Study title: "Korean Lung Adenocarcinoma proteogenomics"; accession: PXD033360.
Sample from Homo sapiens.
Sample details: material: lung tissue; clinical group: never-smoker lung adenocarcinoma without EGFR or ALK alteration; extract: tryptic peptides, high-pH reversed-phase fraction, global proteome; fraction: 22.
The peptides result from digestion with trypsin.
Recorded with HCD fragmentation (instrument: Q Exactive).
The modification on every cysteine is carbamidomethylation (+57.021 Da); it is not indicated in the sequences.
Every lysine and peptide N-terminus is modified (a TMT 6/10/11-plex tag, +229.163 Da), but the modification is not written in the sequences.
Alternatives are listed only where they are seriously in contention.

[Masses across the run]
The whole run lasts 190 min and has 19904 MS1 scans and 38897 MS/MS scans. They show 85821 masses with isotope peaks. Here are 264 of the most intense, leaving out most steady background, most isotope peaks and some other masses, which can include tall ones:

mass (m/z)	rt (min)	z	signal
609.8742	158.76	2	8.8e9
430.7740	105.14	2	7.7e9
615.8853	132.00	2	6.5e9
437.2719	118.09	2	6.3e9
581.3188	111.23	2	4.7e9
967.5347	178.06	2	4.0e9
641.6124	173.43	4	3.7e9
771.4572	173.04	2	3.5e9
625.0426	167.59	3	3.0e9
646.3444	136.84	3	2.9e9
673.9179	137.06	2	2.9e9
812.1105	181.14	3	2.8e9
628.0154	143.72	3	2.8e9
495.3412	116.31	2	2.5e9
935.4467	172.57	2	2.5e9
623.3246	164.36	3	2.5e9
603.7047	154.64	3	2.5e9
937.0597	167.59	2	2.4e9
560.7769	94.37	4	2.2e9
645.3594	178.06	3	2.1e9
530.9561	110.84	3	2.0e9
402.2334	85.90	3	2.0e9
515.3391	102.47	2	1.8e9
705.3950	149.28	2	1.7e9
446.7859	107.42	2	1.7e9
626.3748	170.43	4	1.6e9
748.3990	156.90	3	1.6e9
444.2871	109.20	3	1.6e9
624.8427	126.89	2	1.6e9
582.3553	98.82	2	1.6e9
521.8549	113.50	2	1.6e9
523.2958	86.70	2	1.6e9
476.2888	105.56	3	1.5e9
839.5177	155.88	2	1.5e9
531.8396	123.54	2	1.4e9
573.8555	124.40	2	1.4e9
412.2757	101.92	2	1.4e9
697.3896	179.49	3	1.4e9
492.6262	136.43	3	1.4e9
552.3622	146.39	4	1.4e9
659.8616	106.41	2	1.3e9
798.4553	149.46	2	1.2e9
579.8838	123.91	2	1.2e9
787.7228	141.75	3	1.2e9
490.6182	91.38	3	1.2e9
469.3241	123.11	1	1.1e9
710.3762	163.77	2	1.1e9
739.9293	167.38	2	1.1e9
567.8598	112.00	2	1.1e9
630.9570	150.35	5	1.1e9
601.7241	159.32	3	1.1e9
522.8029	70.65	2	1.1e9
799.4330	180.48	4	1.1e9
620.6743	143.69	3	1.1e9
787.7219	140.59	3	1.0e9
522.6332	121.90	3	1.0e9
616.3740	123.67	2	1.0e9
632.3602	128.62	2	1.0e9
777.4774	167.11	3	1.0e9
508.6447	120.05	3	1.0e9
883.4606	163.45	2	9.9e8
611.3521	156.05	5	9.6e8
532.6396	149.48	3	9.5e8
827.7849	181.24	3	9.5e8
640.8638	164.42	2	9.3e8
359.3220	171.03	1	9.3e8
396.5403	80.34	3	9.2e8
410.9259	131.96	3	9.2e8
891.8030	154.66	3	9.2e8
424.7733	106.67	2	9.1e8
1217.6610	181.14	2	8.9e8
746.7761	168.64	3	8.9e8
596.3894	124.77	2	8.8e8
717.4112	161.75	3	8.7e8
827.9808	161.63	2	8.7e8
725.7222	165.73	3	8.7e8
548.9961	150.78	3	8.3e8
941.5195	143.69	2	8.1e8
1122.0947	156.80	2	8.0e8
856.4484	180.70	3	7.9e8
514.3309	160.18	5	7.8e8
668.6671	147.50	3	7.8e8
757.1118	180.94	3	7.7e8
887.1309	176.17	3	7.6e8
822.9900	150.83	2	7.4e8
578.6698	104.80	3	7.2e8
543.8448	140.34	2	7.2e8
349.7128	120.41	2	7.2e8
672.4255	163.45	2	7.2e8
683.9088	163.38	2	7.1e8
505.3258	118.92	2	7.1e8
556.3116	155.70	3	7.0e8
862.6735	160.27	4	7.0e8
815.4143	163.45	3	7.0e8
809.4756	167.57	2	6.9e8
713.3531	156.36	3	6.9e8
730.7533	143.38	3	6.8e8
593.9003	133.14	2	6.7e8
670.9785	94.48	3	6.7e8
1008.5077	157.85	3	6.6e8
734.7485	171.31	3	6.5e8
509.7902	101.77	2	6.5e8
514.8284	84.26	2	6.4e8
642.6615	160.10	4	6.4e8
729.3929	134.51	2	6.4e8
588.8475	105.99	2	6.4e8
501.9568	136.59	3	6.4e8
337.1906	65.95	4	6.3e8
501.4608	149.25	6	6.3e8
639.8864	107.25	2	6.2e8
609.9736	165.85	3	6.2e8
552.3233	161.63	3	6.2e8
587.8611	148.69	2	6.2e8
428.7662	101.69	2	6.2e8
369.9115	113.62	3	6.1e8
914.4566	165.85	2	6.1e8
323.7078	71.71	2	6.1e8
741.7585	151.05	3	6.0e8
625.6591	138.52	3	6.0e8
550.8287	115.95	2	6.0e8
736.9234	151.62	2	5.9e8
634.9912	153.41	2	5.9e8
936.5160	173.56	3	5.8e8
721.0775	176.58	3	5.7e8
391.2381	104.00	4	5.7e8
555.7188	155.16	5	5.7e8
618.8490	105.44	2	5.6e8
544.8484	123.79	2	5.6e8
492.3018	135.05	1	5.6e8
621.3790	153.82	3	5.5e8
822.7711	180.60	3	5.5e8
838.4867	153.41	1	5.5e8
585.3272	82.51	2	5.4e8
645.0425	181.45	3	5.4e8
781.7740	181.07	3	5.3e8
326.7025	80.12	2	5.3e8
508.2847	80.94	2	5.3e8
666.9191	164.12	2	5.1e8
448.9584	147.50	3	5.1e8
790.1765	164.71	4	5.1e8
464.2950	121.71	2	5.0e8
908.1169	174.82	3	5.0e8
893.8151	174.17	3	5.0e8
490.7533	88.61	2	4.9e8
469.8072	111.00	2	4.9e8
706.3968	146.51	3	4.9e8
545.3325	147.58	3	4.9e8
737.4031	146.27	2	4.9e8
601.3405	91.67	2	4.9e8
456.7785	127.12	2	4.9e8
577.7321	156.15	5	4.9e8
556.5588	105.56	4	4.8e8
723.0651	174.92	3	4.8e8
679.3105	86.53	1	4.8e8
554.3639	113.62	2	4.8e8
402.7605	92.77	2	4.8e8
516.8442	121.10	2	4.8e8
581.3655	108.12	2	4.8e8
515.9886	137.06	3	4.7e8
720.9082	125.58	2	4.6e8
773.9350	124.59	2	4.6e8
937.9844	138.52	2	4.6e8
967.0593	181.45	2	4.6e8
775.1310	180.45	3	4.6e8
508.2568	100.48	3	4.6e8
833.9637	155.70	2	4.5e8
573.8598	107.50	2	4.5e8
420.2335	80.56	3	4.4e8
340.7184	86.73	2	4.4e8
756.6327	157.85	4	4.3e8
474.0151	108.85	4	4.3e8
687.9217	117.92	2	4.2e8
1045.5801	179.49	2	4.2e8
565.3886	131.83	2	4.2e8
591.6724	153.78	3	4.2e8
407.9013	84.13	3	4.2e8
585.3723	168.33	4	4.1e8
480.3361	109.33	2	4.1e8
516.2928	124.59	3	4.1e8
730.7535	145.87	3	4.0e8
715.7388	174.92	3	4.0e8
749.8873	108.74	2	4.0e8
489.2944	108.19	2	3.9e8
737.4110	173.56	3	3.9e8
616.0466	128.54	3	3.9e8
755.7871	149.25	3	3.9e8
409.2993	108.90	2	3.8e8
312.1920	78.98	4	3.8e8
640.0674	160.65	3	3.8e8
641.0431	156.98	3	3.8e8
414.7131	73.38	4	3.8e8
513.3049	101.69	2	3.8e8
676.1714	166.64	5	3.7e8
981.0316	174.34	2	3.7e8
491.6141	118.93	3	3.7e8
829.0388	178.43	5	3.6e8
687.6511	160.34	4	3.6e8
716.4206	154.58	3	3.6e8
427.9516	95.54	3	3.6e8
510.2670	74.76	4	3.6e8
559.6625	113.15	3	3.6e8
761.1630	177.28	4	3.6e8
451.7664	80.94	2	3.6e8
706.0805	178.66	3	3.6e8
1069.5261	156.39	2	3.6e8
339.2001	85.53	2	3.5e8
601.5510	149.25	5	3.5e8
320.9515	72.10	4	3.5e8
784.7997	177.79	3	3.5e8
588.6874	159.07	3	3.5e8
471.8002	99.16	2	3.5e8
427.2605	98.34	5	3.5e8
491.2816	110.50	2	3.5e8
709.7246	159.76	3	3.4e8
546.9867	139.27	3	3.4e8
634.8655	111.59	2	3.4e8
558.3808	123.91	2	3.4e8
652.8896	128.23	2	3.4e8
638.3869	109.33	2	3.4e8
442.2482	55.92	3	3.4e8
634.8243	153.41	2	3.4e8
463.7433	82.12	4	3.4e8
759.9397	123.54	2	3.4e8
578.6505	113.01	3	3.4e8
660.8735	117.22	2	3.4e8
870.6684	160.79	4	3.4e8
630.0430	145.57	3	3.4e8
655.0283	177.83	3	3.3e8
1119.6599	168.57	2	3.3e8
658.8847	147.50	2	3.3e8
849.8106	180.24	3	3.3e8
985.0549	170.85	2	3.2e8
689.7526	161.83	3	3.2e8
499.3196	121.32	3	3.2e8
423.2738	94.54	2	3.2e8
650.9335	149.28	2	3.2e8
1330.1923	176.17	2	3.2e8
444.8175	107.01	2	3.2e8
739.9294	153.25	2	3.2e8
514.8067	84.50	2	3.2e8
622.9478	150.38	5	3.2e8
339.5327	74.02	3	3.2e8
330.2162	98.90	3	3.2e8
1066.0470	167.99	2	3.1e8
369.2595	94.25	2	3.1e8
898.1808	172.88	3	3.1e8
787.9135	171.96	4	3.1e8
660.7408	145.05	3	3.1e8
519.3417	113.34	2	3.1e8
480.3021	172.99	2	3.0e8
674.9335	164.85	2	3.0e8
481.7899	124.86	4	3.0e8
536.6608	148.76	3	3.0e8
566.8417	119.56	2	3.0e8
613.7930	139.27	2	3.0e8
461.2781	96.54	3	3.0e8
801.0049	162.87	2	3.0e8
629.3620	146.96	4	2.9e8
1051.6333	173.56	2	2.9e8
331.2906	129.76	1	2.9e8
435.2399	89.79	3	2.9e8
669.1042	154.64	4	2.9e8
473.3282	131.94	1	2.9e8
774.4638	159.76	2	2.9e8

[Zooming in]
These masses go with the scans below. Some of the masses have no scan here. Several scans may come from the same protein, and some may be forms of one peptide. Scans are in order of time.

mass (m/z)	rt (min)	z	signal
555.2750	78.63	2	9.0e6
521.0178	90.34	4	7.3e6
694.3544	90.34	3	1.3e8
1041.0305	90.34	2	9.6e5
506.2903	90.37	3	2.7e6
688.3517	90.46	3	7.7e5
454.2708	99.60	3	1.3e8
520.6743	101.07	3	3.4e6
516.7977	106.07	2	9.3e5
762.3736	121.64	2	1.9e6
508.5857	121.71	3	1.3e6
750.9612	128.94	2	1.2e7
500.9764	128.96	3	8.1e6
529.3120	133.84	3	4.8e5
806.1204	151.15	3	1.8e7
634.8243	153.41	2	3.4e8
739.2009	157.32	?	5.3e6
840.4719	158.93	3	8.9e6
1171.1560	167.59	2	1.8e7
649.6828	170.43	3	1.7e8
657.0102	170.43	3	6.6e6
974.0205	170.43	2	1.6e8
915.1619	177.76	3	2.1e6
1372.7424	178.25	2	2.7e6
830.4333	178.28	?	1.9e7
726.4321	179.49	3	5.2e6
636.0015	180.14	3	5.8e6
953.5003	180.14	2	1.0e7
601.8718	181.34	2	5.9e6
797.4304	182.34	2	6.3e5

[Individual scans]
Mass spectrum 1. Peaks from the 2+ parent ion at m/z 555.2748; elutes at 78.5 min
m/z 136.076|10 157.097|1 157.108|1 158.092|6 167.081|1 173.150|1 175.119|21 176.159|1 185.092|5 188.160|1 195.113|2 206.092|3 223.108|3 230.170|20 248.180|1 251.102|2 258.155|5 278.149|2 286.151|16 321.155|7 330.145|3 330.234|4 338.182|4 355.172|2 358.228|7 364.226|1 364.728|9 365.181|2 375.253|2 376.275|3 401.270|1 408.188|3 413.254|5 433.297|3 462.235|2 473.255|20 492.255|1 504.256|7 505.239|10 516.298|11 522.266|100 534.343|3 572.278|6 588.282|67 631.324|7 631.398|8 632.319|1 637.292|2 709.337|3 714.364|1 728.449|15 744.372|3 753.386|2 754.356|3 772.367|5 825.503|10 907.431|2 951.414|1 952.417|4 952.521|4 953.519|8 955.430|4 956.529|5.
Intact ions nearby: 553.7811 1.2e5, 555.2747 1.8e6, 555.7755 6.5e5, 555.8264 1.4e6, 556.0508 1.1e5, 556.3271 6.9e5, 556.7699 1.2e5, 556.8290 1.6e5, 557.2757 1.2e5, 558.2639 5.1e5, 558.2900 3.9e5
Peptide call: QDDPSYR
Conf.: secure
Protein: Catenin beta-1 (CTNNB1, P35222)
Peak annotations: imm Y at 136.076, PS-CO internal at 157.097, y1-H2O at 157.108, y1-NH3 at 158.092, PS-H2O internal at 167.081, y1 at 175.119, PS internal at 185.092, SY-CO internal at 223.108, cleaved tag at 230.170, SY internal at 251.102, y2-NH3 at 321.155, a1 at 330.234, y2 at 338.182, b1 at 358.228, y3-NH3 at 408.188, b2 at 473.255, y4-H2O at 504.256, y4-NH3 at 505.239, y4 at 522.266, b3 at 588.282, y5 at 637.292, a5 at 744.372, b5-H2O at 754.356, b5 at 772.367

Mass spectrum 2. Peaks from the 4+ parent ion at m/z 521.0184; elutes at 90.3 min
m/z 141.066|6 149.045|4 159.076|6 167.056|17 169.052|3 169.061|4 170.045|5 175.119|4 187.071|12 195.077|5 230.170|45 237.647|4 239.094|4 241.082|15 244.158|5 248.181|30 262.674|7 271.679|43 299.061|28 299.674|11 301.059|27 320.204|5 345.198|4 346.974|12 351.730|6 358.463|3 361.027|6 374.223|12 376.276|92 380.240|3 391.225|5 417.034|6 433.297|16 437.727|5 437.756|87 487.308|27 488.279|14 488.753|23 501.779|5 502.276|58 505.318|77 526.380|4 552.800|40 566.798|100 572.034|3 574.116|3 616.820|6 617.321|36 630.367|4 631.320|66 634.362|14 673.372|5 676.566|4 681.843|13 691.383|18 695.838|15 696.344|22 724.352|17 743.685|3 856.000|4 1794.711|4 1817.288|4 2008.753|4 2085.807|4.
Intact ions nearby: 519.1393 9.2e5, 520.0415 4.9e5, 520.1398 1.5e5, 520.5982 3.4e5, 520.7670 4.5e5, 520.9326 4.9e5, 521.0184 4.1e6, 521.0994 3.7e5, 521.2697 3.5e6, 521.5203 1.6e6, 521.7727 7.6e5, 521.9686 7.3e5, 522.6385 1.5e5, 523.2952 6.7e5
Peptide call: DKGDEEEEGEEK
Conf.: secure
Protein: Calnexin (CANX, P27824)
Peak annotations: EG-CO internal at 159.076, EG-H2O internal at 169.061, EG internal at 187.071, cleaved tag at 230.170, y2-H2O++ at 244.158, b1 at 345.198, b2++ at 351.730, y1 at 376.276, b3++ at 380.240, b4++ at 437.756, y2-H2O at 487.308, b5++ at 502.276, y2 at 505.318, b6++ at 566.798, b7++ at 631.320, y3 at 634.362, y4-H2O at 673.372, y4 at 691.383, b8++ at 695.838, b8++ isotope at 696.344, b9++ at 724.352

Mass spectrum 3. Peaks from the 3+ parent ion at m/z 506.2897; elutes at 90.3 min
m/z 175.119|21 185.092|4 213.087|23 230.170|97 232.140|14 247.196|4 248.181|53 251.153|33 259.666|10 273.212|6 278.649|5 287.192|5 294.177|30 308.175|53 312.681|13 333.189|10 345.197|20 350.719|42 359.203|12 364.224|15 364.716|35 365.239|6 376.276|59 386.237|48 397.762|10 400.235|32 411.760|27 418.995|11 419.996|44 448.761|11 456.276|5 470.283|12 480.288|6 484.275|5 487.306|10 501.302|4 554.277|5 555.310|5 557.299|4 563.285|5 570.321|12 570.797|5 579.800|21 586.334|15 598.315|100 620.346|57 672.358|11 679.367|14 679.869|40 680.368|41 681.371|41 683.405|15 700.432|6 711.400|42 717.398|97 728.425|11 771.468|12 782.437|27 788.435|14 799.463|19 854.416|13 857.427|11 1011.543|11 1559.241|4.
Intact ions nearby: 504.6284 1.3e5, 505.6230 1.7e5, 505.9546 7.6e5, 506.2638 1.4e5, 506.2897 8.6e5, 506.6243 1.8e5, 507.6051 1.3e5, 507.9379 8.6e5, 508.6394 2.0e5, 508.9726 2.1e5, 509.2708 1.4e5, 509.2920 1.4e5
Peptide call: DRNLAPDEK as its M+1 isotope
Conf.: secure
Protein: Luc7-like protein 3 (LUC7L3, O95232)
Peak annotations: PD-CO internal at 185.092, PD internal at 213.087, cleaved tag at 230.170, b2++ at 251.153, b3++ at 308.175, b1 at 345.197, y4++ at 359.203, b4++ at 364.716, y1 at 376.276, b5++ at 400.235, b6++ at 448.761, b2-NH3 at 484.275, y2-H2O at 487.306, b2 at 501.302, b8++ at 570.797, y8++ at 586.334, b3-NH3 at 598.315, y3 at 620.346, a4 at 700.432, b4-NH3 at 711.400, y4 at 717.398, b4 at 728.425, a5 at 771.468, b5-NH3 at 782.437, y5 at 788.435, b5 at 799.463, b7 at 1011.543

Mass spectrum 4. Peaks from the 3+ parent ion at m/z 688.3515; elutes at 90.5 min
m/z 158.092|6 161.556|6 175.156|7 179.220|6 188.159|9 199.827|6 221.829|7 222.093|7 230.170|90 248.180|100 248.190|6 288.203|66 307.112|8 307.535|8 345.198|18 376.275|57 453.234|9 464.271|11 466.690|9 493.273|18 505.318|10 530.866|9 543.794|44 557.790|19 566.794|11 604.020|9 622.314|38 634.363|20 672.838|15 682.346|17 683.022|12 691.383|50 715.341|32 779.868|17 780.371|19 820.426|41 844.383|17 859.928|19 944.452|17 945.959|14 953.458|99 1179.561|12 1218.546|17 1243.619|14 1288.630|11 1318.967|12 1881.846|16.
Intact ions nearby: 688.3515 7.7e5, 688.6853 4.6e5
Against scan 2, this peptide measures about 18.01 Da lighter. The peaks in common include scan 2's b1, y1, y2, y3 and y4. Moved by the same mass, divided by the ion's charge: that scan's b5++ to 493.273, b6++ to 557.790, b7++ to 622.314, b9++ to 715.341.
Peptide call: DKGD(-18.01)EEEEGEEK
Conf.: uncertain
Also possible: DKGDE(-18.01)EEEGEEK - outside chance
Protein: Calnexin (CANX, P27824)
Peak annotations (best match): cleaved tag at 230.170, b1 at 345.198, y1 at 376.275, b5++ at 493.273, y2 at 505.318, b6++ at 557.790, b7++ at 622.314, y3 at 634.363, precursor-H2O+++ at 682.346, y4 at 691.383, b9++ at 715.341, b10++ at 779.868, b10++ isotope at 780.371, y5 at 820.426, b11++ at 844.383, y11++ at 859.928, b7 at 1243.619

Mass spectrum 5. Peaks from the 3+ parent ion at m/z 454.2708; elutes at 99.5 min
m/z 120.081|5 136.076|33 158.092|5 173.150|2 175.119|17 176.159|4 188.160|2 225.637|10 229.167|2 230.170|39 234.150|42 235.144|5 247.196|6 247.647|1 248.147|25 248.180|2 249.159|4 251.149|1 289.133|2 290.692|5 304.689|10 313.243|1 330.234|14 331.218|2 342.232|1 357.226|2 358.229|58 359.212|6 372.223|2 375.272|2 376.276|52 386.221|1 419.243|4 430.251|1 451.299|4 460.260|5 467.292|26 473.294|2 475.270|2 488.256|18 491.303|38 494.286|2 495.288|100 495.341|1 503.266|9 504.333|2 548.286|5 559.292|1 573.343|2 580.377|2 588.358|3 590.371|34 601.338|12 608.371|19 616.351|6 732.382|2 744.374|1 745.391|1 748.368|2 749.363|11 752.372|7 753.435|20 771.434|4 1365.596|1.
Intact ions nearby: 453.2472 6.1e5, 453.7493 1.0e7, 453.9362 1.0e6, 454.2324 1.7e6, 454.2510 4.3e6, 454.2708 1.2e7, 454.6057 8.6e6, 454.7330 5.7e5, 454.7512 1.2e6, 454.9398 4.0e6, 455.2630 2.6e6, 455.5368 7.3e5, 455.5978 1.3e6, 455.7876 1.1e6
Peptide call: QHLYVDK
Conf.: secure
Protein: Succinate--CoA ligase [ADP/GDP-forming] subunit alpha, mitochondrial (SUCLG1, P53597)
Peak annotations: imm Y at 136.076, cleaved tag at 230.170, b2++ at 248.147, HL internal at 251.149, b3++ at 304.689, a1 at 330.234, b1 at 358.229, y1 at 376.276, b4++ at 386.221, a2 at 467.292, y2-H2O at 473.294, y2 at 491.303, b2 at 495.288, y3-NH3 at 573.343, a3 at 580.377, y3 at 590.371, b3 at 608.371, y4 at 753.435, b4 at 771.434

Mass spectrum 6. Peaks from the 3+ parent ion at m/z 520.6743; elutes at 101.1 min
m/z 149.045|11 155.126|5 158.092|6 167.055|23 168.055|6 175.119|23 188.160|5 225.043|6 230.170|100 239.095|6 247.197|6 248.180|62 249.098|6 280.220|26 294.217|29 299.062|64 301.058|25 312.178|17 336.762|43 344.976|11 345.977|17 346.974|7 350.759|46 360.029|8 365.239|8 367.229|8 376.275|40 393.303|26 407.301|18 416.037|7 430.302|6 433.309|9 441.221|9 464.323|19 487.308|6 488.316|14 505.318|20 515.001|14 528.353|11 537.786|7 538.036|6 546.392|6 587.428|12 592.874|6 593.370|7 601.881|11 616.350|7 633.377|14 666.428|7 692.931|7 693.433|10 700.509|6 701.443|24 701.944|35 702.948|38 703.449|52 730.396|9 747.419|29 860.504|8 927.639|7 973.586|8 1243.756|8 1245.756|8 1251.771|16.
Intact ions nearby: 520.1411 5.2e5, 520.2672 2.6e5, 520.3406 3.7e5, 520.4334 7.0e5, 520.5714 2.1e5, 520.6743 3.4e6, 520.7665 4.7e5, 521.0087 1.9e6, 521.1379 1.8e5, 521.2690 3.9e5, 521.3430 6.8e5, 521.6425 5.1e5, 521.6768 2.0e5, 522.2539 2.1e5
Peptide call: KLINQEK
Conf.: secure
Protein: ATP-dependent DNA/RNA helicase DHX36 (DHX36, Q9H2U1)
Peak annotations: cleaved tag at 230.170, b1++ at 294.217, b2++ at 350.759, y1 at 376.275, b3++ at 407.301, b4++ at 464.323, y2-H2O at 487.308, y2 at 505.318, precursor-NH3+++ at 515.001, b5++ at 528.353, b1 at 587.428, b6++ at 592.874, b6++ isotope at 593.370, y3-NH3 at 616.350, y3 at 633.377, b2 at 700.509, y4-NH3 at 730.396, y4 at 747.419, y5 at 860.504, b4 at 927.639, y6 at 973.586

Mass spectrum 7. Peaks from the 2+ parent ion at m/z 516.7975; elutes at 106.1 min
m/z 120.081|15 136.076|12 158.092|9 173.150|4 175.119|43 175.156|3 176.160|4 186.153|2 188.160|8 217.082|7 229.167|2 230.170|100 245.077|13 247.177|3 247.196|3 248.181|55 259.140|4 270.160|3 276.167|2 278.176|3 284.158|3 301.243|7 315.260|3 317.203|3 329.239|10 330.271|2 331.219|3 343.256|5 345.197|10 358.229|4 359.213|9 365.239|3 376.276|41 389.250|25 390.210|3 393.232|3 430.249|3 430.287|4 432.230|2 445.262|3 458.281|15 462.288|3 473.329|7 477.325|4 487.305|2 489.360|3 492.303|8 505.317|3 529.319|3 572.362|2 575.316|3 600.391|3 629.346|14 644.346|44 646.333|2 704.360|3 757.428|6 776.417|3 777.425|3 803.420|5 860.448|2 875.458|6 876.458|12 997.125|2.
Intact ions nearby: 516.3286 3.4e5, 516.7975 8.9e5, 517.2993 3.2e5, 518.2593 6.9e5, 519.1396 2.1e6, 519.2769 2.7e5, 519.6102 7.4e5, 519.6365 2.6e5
Peptide call: VEADLTR
Conf.: favoured
Protein: Centrosomal protein of 112 kDa (CEP112, Q8N8E3), if the peptide is right
Peak annotations: y1-NH3 at 158.092, y1 at 175.119, cleaved tag at 230.170, y2-NH3 at 259.140, y2 at 276.167, a1 at 301.243, b1 at 329.239, y3 at 389.250, a2 at 430.287, b2 at 458.281, b3 at 529.319, y5 at 575.316, b4 at 644.346, y6 at 704.360, b5 at 757.428

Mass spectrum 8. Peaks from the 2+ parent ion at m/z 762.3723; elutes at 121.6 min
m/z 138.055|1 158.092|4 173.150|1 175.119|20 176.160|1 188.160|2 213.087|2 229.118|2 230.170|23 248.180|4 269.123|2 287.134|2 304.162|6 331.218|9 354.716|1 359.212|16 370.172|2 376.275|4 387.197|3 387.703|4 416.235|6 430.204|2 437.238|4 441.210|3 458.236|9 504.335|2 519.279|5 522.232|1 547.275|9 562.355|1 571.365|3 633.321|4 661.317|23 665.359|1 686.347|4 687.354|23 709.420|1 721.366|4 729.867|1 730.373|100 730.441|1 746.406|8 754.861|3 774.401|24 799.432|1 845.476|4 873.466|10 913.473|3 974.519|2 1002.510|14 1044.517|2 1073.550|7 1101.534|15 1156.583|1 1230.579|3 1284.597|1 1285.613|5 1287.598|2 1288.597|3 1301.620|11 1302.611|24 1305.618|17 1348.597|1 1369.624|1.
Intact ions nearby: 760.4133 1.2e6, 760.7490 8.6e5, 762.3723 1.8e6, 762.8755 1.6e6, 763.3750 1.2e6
Peptide call: EGMNIVEAM(+15.99)ER
Conf.: secure
Protein: Peptidyl-prolyl cis-trans isomerase A (PPIA, P62937)
Peak annotations: y1-NH3 at 158.092, y1 at 175.119, cleaved tag at 230.170, y2-NH3 at 287.134, y2 at 304.162, a1 at 331.218, b1 at 359.212, y3-CH4SO at 387.197, b2 at 416.235, y4-CH4SO at 458.236, a3 at 519.279, y4 at 522.232, b3 at 547.275, a4 at 633.321, b4 at 661.317, y6-CH4SO at 686.347, precursor-CH4SO++ at 730.373, a5 at 746.406, b5 at 774.401, y7-CH4SO at 799.432, a6 at 845.476, b6 at 873.466, y8-CH4SO at 913.473, a7 at 974.519, b7 at 1002.510, y9-CH4SO at 1044.517, b8 at 1073.550, y10-CH4SO at 1101.534, b9-CH4SO at 1156.583

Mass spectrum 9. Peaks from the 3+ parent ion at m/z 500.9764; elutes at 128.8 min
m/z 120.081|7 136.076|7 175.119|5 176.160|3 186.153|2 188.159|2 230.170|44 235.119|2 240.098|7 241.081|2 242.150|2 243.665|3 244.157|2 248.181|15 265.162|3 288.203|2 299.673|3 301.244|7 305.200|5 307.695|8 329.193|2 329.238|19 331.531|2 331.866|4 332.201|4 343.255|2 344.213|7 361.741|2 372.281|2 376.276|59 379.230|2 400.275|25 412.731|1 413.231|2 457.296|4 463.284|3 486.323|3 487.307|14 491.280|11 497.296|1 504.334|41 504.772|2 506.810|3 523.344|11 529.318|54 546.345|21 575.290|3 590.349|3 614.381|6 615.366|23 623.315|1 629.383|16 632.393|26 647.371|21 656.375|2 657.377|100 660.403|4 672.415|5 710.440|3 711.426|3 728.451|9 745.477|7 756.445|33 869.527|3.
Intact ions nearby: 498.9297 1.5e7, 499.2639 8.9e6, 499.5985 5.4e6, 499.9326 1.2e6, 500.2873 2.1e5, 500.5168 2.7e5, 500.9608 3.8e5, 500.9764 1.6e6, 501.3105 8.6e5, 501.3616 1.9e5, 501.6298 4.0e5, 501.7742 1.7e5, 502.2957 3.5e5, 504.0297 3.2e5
Peptide call: VAEQVLQQK
Conf.: secure
Protein: Interferon-induced 35 kDa protein (IFI35, P80217)
Peak annotations: cleaved tag at 230.170, LQ internal at 242.150, y2-NH3++ at 244.157, a1 at 301.244, b1 at 329.238, a2 at 372.281, y1 at 376.276, b2 at 400.275, y2-H2O at 486.323, y2-NH3 at 487.307, y2 at 504.334, b3 at 529.318, y3-H2O at 614.381, y3-NH3 at 615.366, a4 at 629.383, y3 at 632.393, b4 at 657.377, y4-NH3 at 728.451, y4 at 745.477, b5 at 756.445, b6 at 869.527

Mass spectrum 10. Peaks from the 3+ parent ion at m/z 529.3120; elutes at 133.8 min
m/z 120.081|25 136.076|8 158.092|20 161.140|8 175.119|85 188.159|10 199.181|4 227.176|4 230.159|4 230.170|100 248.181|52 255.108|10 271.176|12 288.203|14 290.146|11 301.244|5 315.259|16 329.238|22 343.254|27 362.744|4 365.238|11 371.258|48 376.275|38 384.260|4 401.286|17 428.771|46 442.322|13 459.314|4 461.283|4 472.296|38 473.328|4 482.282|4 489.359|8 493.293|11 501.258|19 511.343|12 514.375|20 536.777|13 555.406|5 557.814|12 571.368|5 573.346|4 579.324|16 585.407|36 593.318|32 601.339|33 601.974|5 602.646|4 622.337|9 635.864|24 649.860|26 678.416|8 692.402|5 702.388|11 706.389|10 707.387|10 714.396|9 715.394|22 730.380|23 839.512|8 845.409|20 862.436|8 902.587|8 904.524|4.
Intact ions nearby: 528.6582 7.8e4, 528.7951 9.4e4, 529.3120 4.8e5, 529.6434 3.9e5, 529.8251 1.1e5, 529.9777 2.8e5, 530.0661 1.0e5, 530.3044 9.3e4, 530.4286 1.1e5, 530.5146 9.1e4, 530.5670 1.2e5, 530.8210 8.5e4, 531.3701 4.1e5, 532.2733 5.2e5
Peptide call: IEEEDRALLLR
Conf.: probable
Protein: Serine/threonine-protein phosphatase 2A regulatory subunit B'' subunit alpha (PPP2R3A, Q06190)
Peak annotations: y1-NH3 at 158.092, y1 at 175.119, LL-CO internal at 199.181, LL internal at 227.176, cleaved tag at 230.170, y2-NH3 at 271.176, y2 at 288.203, a1 at 315.259, b1 at 343.254, y6-NH3++ at 362.744, y6++ at 371.258, y3-NH3 at 384.260, y3 at 401.286, y7++ at 428.771, b2 at 472.296, y8++ at 493.293, b6++ at 501.258, y4 at 514.375, b7++ at 536.777, y9++ at 557.814, a3 at 573.346, y5 at 585.407, b8++ at 593.318, b3 at 601.339, y10++ at 622.337, b9++ at 649.860, a4 at 702.388, b4 at 730.380, y7-NH3 at 839.512, b5 at 845.409

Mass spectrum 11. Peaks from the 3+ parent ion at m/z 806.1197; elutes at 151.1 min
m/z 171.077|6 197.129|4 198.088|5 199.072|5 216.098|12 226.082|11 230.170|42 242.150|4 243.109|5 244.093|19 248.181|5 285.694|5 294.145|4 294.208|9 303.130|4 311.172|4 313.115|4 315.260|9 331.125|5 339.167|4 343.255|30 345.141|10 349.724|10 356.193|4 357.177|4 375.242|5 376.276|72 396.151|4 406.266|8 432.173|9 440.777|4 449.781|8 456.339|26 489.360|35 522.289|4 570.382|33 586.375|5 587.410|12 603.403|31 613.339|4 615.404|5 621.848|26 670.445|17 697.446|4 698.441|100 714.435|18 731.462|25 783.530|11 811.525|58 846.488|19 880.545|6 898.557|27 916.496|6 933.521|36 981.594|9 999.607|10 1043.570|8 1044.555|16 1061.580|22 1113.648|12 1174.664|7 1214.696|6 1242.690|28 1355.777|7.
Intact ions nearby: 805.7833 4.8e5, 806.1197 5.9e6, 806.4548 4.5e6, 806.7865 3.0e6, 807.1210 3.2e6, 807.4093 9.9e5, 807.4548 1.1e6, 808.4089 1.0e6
Peptide call: IINQISTNEIQSDQNLK
Conf.: secure
Protein: Angiopoietin-related protein 2 (ANGPTL2, Q9UKU9)
Peak annotations: TN-H2O internal at 198.088, TN internal at 216.098, NE-H2O internal at 226.082, cleaved tag at 230.170, QI internal at 242.150, NQ internal at 243.109, NE internal at 244.093, STN internal at 303.130, QSD-H2O internal at 313.115, a1 at 315.260, QSD internal at 331.125, NEI-H2O internal at 339.167, b1 at 343.255, TNE internal at 345.141, INQ internal at 356.193, NEI internal at 357.177, y1 at 376.276, STNE internal at 432.173, b2 at 456.339, y2 at 489.360, y7-H2O++ at 522.289, b3 at 570.382, y3-NH3 at 586.375, y3 at 603.403, a4 at 670.445, b4 at 698.441, y4-NH3 at 714.435, y4 at 731.462, a5 at 783.530, b5 at 811.525, y5 at 846.488, b6-H2O at 880.545, b6 at 898.557, y6-NH3 at 916.496, y6 at 933.521, b7-H2O at 981.594, b7 at 999.607, y7-H2O at 1043.570, y7-NH3 at 1044.555, y7 at 1061.580, b8 at 1113.648, y8 at 1174.664, a9 at 1214.696, b9 at 1242.690, b10 at 1355.777

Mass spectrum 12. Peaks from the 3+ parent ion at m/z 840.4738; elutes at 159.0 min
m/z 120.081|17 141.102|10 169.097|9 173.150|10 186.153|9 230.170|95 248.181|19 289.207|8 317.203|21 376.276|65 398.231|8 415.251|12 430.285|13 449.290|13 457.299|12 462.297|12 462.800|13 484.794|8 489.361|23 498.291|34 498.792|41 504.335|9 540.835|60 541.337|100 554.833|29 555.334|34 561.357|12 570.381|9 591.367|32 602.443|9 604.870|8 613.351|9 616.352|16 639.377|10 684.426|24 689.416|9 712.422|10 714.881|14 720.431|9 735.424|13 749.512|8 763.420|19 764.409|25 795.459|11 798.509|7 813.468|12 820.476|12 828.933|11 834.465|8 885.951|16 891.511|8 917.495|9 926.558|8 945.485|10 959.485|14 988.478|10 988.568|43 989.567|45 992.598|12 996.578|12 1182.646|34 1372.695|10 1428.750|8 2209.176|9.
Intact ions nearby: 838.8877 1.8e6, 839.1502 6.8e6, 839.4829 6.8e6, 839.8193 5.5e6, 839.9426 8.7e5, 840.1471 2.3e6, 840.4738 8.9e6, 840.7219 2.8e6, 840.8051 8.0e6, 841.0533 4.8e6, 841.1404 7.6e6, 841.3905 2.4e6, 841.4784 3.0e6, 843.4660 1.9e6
Peptide call: SIYGEKFEDENFILK
Conf.: secure
Protein: Peptidyl-prolyl cis-trans isomerase A (PPIA, P62937)
Peak annotations: imm F at 120.081, cleaved tag at 230.170, a1 at 289.207, b1 at 317.203, y1 at 376.276, b2 at 430.285, y2 at 489.361, y3 at 602.443, y4 at 749.512, EKFE internal at 763.420, b9++ at 764.409, b10++ at 828.933, precursor-H2O+++ at 834.465, b11++ at 885.951, b12++ at 959.485, y6 at 992.598

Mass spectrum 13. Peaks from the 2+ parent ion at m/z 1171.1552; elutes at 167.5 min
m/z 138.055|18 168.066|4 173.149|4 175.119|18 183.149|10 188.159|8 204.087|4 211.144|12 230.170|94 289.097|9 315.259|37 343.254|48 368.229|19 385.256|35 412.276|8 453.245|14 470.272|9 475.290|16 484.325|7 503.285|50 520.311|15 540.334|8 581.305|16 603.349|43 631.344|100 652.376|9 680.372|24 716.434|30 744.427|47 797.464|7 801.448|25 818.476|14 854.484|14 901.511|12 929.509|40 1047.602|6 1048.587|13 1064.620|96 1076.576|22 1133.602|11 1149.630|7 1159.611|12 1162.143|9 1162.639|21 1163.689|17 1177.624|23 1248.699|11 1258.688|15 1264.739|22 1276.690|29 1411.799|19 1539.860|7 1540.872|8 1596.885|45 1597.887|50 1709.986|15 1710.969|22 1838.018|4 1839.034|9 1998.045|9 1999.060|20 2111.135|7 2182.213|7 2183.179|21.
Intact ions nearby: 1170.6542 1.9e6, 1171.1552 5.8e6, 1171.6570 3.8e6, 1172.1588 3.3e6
Peptide call: LCQIGQFTVPLGGQQVPLR as its M+1 isotope
Conf.: secure
Protein: Interferon-induced 35 kDa protein (IFI35, P80217)
Peak annotations: y1 at 175.119, PL-CO internal at 183.149, PL internal at 211.144, cleaved tag at 230.170, CQ internal at 289.097, a1 at 315.259, b1 at 343.254, y3-NH3 at 368.229, y3 at 385.256, QQVP internal at 453.245, a2 at 475.290, y4 at 484.325, b2 at 503.285, PLGGQQ internal at 581.305, a3 at 603.349, b3 at 631.344, a4 at 716.434, b4 at 744.427, y7 at 797.464, b5 at 801.448, y8 at 854.484, a6 at 901.511, b6 at 929.509, y10-NH3 at 1047.602, a7 at 1048.587, y10 at 1064.620, b7 at 1076.576, a8 at 1149.630, b8-H2O at 1159.611, precursor-NH3++ at 1162.143, precursor-NH3++ isotope at 1162.639, y11 at 1163.689, b8 at 1177.624, a9 at 1248.699, b9-H2O at 1258.688, y12 at 1264.739, b9 at 1276.690, y13 at 1411.799, y14 at 1539.860, y14 isotope at 1540.872, y15 at 1596.885, y15 isotope at 1597.887, y17 at 1838.018, y17 isotope at 1839.034, y18 at 1998.045, y18 isotope at 1999.060

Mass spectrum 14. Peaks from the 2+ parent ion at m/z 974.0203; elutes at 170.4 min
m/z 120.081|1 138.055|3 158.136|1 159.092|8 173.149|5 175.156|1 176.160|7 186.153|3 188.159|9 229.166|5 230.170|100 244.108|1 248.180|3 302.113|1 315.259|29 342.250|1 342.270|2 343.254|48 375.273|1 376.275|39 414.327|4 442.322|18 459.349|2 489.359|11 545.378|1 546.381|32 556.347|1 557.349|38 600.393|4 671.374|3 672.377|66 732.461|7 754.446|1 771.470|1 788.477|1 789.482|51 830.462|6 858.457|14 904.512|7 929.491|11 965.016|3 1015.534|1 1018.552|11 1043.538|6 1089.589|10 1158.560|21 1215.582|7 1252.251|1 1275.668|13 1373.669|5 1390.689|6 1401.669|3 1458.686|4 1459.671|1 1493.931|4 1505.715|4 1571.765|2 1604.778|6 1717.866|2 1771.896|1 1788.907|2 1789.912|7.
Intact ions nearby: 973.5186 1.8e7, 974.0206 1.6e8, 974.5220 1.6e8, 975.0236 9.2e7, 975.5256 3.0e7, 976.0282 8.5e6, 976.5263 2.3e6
Peptide call: IVDDWANDGWGLK
Conf.: secure
Protein: Calnexin (CANX, P27824)
Peak annotations: imm W at 159.092, cleaved tag at 230.170, GW internal at 244.108, DW internal at 302.113, a1 at 315.259, b1 at 343.254, y1 at 376.275, a2 at 414.327, b2 at 442.322, y2 at 489.359, y3 at 546.381, b3 at 557.349, b4 at 672.377, y4 at 732.461, y5 at 789.482, a5 at 830.462, b5 at 858.457, y6 at 904.512, b6 at 929.491, precursor-H2O++ at 965.016, a7 at 1015.534, y7 at 1018.552, b7 at 1043.538, y8 at 1089.589, b8 at 1158.560, b9 at 1215.582, y9 at 1275.668, y10-NH3 at 1373.669, y10 at 1390.689, b10 at 1401.669, b11 at 1458.686, y11 at 1505.715, b12 at 1571.765, y12 at 1604.778

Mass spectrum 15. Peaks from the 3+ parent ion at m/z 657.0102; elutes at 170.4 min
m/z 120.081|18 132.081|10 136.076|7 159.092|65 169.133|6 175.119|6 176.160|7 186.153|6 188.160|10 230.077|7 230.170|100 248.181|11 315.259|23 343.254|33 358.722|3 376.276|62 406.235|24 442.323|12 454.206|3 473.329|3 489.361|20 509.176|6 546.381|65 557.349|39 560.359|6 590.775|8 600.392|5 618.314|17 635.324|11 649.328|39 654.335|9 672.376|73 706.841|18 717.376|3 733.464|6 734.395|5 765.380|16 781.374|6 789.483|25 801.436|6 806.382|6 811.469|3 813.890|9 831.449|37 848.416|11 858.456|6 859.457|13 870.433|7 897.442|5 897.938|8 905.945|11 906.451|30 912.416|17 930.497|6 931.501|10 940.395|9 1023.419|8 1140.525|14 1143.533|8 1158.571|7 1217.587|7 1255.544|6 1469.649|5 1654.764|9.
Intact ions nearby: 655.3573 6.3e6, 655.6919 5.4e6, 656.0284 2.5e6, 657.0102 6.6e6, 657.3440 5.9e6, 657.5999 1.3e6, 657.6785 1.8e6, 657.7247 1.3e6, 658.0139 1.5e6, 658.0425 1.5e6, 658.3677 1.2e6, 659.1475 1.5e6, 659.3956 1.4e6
Peptide call: not identified

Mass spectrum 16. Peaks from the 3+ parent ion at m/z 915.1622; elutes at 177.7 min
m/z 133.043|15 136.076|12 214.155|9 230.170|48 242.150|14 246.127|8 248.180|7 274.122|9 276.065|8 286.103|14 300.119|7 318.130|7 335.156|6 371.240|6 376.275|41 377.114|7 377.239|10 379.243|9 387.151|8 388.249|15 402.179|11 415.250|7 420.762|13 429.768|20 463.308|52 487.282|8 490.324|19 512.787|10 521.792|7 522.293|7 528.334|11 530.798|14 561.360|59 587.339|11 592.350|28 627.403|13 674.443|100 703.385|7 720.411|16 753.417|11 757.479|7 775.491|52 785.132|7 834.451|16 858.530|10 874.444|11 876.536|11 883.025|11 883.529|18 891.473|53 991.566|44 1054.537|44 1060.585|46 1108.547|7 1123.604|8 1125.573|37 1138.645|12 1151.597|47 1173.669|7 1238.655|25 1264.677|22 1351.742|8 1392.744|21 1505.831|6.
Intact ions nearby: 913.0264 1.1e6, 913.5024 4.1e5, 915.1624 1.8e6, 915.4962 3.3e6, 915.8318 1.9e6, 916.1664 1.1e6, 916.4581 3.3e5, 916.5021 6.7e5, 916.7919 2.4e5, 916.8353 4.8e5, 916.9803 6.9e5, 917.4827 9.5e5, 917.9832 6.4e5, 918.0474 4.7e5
Peptide call: FLAITTDCLQILAYGNQESK
Conf.: uncertain
Also possible: FLAITTDCLQLLAYGNQESK - outside chance
Protein: Catenin beta-1 (CTNNB1, P35222) (or a close relative)
Peak annotations (best match): imm C(cam) at 133.043, imm Y at 136.076, LQ-CO internal at 214.155, cleaved tag at 230.170, LQ internal at 242.150, CL-CO internal at 246.127, CL internal at 274.122, DC internal at 276.065, TTD-H2O internal at 300.119, TTD internal at 318.130, y1 at 376.275, TDC internal at 377.114, b1 at 377.239, CLQ internal at 402.179, y2 at 463.308, b2 at 490.324, b3 at 561.360, y3 at 592.350, b4 at 674.443, y4-NH3 at 703.385, y4 at 720.411, b5-H2O at 757.479, b5 at 775.491, y5 at 834.451, b6-H2O at 858.530, y6-NH3 at 874.444, b6 at 876.536, y6 at 891.473, b7 at 991.566, y7 at 1054.537, y8-NH3 at 1108.547, a8 at 1123.604, y8 at 1125.573, b8 at 1151.597, y9 at 1238.655, b9 at 1264.677, y10 at 1351.742, b10 at 1392.744, b11 at 1505.831

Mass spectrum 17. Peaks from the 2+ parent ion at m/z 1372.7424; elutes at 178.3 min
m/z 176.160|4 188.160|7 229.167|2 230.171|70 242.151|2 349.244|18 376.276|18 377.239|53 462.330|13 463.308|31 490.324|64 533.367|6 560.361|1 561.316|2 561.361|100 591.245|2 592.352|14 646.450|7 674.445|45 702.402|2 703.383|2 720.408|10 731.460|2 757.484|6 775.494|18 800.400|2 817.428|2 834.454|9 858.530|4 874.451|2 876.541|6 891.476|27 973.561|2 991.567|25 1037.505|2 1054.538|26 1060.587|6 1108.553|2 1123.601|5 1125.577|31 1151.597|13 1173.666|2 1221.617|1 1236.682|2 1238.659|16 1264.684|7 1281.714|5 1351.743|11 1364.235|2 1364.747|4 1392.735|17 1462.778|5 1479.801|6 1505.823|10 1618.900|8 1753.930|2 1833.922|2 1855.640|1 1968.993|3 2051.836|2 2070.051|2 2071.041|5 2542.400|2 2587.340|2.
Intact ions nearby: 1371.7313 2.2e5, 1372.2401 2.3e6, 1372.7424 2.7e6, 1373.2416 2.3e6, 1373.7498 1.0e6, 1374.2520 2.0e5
Peptide call: FLAITTDCLQLLAYGNQESK as its M+1 isotope
Conf.: uncertain
Also possible: FLAITTDCLQILAYGNQESK as its M+1 isotope - uncertain
Protein: Catenin beta-1 (CTNNB1, P35222) (or a close relative)
Peak annotations (best match): cleaved tag at 230.171, LQ internal at 242.151, a1 at 349.244, y1 at 376.276, b1 at 377.239, a2 at 462.330, y2 at 463.308, b2 at 490.324, a3 at 533.367, b3 at 561.361, y3 at 592.352, a4 at 646.450, b4 at 674.445, y4-H2O at 702.402, y4-NH3 at 703.383, y4 at 720.408, b5-H2O at 757.484, b5 at 775.494, y5-NH3 at 817.428, y5 at 834.454, b6-H2O at 858.530, y6-NH3 at 874.451, b6 at 876.541, y6 at 891.476, b7-H2O at 973.561, b7 at 991.567, y7-NH3 at 1037.505, y7 at 1054.538, y8-NH3 at 1108.553, a8 at 1123.601, y8 at 1125.577, b8 at 1151.597, a9 at 1236.682, y9 at 1238.659, b9 at 1264.684, y10 at 1351.743, a10 at 1364.747, b10 at 1392.735, y11-NH3 at 1462.778, y11 at 1479.801, b11 at 1505.823, b12 at 1618.900, y15 at 1968.993, y16 at 2070.051, y16 isotope at 2071.041

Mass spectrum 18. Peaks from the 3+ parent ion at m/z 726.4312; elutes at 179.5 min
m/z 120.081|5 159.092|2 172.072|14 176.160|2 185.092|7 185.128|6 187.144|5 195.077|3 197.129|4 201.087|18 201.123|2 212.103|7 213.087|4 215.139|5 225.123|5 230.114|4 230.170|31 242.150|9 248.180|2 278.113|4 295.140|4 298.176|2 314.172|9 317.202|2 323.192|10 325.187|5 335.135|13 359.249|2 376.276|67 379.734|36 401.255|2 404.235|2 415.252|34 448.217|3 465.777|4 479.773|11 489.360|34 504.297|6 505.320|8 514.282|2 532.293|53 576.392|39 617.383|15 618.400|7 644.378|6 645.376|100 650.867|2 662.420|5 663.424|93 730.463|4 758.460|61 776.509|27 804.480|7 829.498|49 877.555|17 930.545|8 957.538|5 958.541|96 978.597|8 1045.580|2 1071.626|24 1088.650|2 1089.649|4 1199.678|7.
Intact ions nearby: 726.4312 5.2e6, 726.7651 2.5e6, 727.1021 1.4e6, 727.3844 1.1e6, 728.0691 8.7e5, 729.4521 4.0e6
Peptide call: SSQIIAELQTTISSLK
Conf.: secure
Protein: Centrosomal protein of 112 kDa (CEP112, Q8N8E3)
Peak annotations: IA internal at 185.128, TI-CO internal at 187.144, TI-H2O internal at 197.129, AE internal at 201.087, IS internal at 201.123, QT-H2O internal at 212.103, TI internal at 215.139, QT internal at 230.114, cleaved tag at 230.170, QI internal at 242.150, IAE internal at 314.172, b1 at 317.202, y1-NH3 at 359.249, y1 at 376.276, b2 at 404.235, y2 at 489.360, a3 at 504.297, b3-H2O at 514.282, b3 at 532.293, y3 at 576.392, a4 at 617.383, b4 at 645.376, y4 at 663.424, a5 at 730.463, b5 at 758.460, y5 at 776.509, b6 at 829.498, y6 at 877.555, a7 at 930.545, b7 at 958.541, y7 at 978.597, b8 at 1071.626, y8-H2O at 1088.650, b9 at 1199.678

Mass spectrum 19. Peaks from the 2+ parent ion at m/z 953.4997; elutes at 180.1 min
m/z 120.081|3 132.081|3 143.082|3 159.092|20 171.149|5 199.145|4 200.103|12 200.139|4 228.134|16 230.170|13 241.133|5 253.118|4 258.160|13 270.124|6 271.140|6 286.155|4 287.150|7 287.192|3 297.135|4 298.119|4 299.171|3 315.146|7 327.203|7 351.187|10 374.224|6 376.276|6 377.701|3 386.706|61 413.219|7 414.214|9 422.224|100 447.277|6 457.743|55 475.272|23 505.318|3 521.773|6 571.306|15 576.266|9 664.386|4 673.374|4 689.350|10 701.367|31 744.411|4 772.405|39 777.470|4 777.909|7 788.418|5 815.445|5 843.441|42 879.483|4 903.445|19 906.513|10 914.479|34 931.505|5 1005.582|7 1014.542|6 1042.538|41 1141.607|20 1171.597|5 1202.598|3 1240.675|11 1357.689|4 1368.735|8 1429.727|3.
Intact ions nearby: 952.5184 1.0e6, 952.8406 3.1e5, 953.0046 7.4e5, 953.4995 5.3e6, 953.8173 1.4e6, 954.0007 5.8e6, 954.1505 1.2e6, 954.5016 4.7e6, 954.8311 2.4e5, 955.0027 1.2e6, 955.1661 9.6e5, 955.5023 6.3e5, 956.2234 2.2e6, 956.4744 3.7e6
Peptide call: GSTPEAAAQVVQWVSF
Conf.: secure
Protein: Elongation factor 1-gamma (EEF1G, P26641)
Peak annotations: imm F at 120.081, imm W at 159.092, cleaved tag at 230.170, y2 at 253.118, AAQ internal at 271.140, b1 at 287.192, AQV internal at 299.171, QVV internal at 327.203, b2 at 374.224, VQW internal at 414.214, a3 at 447.277, b3 at 475.272, a5 at 673.374, b5 at 701.367, a6 at 744.411, b6 at 772.405, a7 at 815.445, b7 at 843.441, b8 at 914.479, a9 at 1014.542, b9 at 1042.538, b10 at 1141.607, b11 at 1240.675, b12 at 1368.735

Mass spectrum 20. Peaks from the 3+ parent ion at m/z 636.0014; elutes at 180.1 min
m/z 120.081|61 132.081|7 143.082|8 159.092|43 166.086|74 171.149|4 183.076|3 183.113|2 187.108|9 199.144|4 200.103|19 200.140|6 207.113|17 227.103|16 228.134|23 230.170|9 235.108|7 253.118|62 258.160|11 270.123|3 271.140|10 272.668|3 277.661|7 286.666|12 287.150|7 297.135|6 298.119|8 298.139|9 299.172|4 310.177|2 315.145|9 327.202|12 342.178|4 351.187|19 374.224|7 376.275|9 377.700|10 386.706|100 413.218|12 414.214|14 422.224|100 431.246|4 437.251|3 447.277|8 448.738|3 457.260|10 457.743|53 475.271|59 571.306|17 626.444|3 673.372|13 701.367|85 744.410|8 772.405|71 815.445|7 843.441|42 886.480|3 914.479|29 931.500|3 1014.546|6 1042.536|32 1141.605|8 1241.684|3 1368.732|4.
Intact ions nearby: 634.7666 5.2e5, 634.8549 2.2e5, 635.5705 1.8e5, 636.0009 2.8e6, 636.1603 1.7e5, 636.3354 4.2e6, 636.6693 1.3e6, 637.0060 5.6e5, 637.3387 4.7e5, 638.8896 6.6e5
The same neutral mass as scan 19, at another charge and at about the same time. Shared peaks include scan 19's b5, b6, b7, b8, b9, b10, b12 and y2.
Peptide call: GSTPEAAAQVVQWVSF
Conf.: secure
Protein: Elongation factor 1-gamma (EEF1G, P26641)
Peak annotations: imm F at 120.081, AA internal at 143.082, imm W at 159.092, y1 at 166.086, VV-CO internal at 171.149, VS internal at 187.108, VV internal at 199.144, AQ internal at 200.103, QV-CO internal at 200.140, PE internal at 227.103, QV internal at 228.134, cleaved tag at 230.170, y2-H2O at 235.108, y2 at 253.118, AAQ internal at 271.140, QW-CO internal at 287.150, PEA internal at 298.139, AQV internal at 299.172, QW internal at 315.145, QVV internal at 327.202, AAAQ internal at 342.178, b2 at 374.224, VQW internal at 414.214, a3 at 447.277, b3-H2O at 457.260, b3 at 475.271, a5 at 673.372, b5 at 701.367, a6 at 744.410, b6 at 772.405, a7 at 815.445, b7 at 843.441, a8 at 886.480, b8 at 914.479, a9 at 1014.546, b9 at 1042.536, b10 at 1141.605, b12 at 1368.732

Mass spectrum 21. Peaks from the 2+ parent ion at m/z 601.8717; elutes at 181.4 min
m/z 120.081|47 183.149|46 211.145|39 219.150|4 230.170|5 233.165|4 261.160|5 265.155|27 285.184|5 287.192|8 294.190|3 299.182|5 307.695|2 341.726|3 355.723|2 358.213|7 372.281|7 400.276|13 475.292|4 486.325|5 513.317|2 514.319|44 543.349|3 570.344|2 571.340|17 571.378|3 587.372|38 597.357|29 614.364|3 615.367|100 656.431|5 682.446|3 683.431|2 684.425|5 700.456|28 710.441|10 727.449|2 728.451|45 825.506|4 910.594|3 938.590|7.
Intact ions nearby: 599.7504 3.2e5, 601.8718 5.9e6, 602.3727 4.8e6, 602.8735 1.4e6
Peptide call: GLNTIPLFV
Conf.: secure
Protein: Catenin beta-1 (CTNNB1, P35222)
Peak annotations: imm F at 120.081, IP-CO internal at 183.149, IP internal at 211.145, cleaved tag at 230.170, LF-CO internal at 233.165, LF internal at 261.160, y2 at 265.155, b1 at 287.192, PLF internal at 358.213, a2 at 372.281, b2 at 400.276, y4 at 475.292, a3 at 486.325, b3 at 514.319, a4 at 587.372, b4-H2O at 597.357, b4 at 615.367, a5 at 700.456, b5-H2O at 710.441, b5 at 728.451, b6 at 825.506, a7 at 910.594, b7 at 938.590

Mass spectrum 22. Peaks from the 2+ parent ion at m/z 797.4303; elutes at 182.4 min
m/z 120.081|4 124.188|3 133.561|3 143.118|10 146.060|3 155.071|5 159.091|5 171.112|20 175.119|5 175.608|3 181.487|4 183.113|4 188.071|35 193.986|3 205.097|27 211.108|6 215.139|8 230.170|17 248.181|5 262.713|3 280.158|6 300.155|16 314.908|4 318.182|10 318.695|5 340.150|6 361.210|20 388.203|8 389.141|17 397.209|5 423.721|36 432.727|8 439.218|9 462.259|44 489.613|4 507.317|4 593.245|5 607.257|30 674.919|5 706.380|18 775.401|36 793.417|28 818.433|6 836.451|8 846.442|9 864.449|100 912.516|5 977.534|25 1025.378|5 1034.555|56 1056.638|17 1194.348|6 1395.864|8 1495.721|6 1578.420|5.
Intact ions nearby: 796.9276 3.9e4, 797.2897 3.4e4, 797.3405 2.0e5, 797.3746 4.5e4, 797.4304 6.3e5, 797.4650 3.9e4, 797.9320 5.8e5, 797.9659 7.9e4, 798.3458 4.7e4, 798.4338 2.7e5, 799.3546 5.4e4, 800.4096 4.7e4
Peptide call: MTPFSAIGLELW
Conf.: secure
Protein: Calnexin (CANX, P27824)
Peak annotations: imm F at 120.081, IG-CO internal at 143.118, imm W at 159.091, IG internal at 171.112, y1 at 205.097, cleaved tag at 230.170, GLE internal at 300.155, y2 at 318.182, b1 at 361.210, b2 at 462.259, b4 at 706.380, b5-H2O at 775.401, b5 at 793.417, a6 at 836.451, b6-H2O at 846.442, b6 at 864.449, b7 at 977.534, b8 at 1034.555

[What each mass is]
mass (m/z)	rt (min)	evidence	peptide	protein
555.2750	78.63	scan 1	QDDPSYR	CTNNB1
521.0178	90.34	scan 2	DKGDEEEEGEEK	CANX
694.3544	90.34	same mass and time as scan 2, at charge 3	DKGDEEEEGEEK	CANX
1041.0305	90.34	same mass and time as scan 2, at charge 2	DKGDEEEEGEEK	CANX
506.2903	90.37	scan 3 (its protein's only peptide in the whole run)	DRNLAPDEK as its M+1 isotope	LUC7L3 (rests on one peptide)
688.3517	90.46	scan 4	DKGD(-18.01)EEEEGEEK (site uncertain)	CANX
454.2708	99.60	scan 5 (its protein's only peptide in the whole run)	QHLYVDK	SUCLG1 (rests on one peptide)
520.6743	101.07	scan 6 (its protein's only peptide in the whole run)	KLINQEK	DHX36 (rests on one peptide)
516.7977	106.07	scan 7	VEADLTR (uncertain)	CEP112, if the peptide is right
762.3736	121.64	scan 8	EGMNIVEAM(+15.99)ER	PPIA
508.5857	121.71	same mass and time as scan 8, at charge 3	EGMNIVEAM(+15.99)ER	PPIA
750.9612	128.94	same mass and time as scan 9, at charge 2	VAEQVLQQK	IFI35
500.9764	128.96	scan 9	VAEQVLQQK	IFI35
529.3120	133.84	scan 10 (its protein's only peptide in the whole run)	IEEEDRALLLR	PPP2R3A (rests on one peptide)
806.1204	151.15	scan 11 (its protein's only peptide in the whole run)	IINQISTNEIQSDQNLK	ANGPTL2 (rests on one peptide)
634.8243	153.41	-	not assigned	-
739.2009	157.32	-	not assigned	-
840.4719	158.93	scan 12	SIYGEKFEDENFILK	PPIA
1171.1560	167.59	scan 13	LCQIGQFTVPLGGQQVPLR as its M+1 isotope	IFI35
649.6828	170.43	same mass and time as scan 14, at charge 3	IVDDWANDGWGLK	CANX
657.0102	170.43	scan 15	not assigned	-
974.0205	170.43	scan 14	IVDDWANDGWGLK	CANX
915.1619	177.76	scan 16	FLAITTDCLQILAYGNQESK (I or L uncertain)	CTNNB1 (or a close relative)
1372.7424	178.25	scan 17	FLAITTDCLQLLAYGNQESK as its M+1 isotope (I or L uncertain)	CTNNB1 (or a close relative)
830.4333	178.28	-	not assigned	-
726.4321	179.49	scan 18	SSQIIAELQTTISSLK	CEP112
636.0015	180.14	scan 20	GSTPEAAAQVVQWVSF	EEF1G
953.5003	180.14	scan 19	GSTPEAAAQVVQWVSF	EEF1G
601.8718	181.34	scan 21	GLNTIPLFV	CTNNB1
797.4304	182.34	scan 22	MTPFSAIGLELW	CANX

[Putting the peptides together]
- Scans 1, 16, 17 and 21: 4 peptides of Catenin beta-1 (CTNNB1, P35222). These scans cover residues 293-312, 592-600 and 711-717 of its 781 residues. 2 of the peptides could also come from a close relative.
- Scans 2, 4, 14 and 22: 3 peptides of Calnexin (CANX, P27824). These scans cover residues 416-427, 446-458 and 536-547 of its 592 residues.
- Scans 8 and 12: 2 peptides of Peptidyl-prolyl cis-trans isomerase A (PPIA, P62937). These scans cover residues 77-91 and 134-144 of its 165 residues.
- Scans 9 and 13: 2 peptides of Interferon-induced 35 kDa protein (IFI35, P80217). These scans cover residues 90-98 and 192-210 of its 286 residues.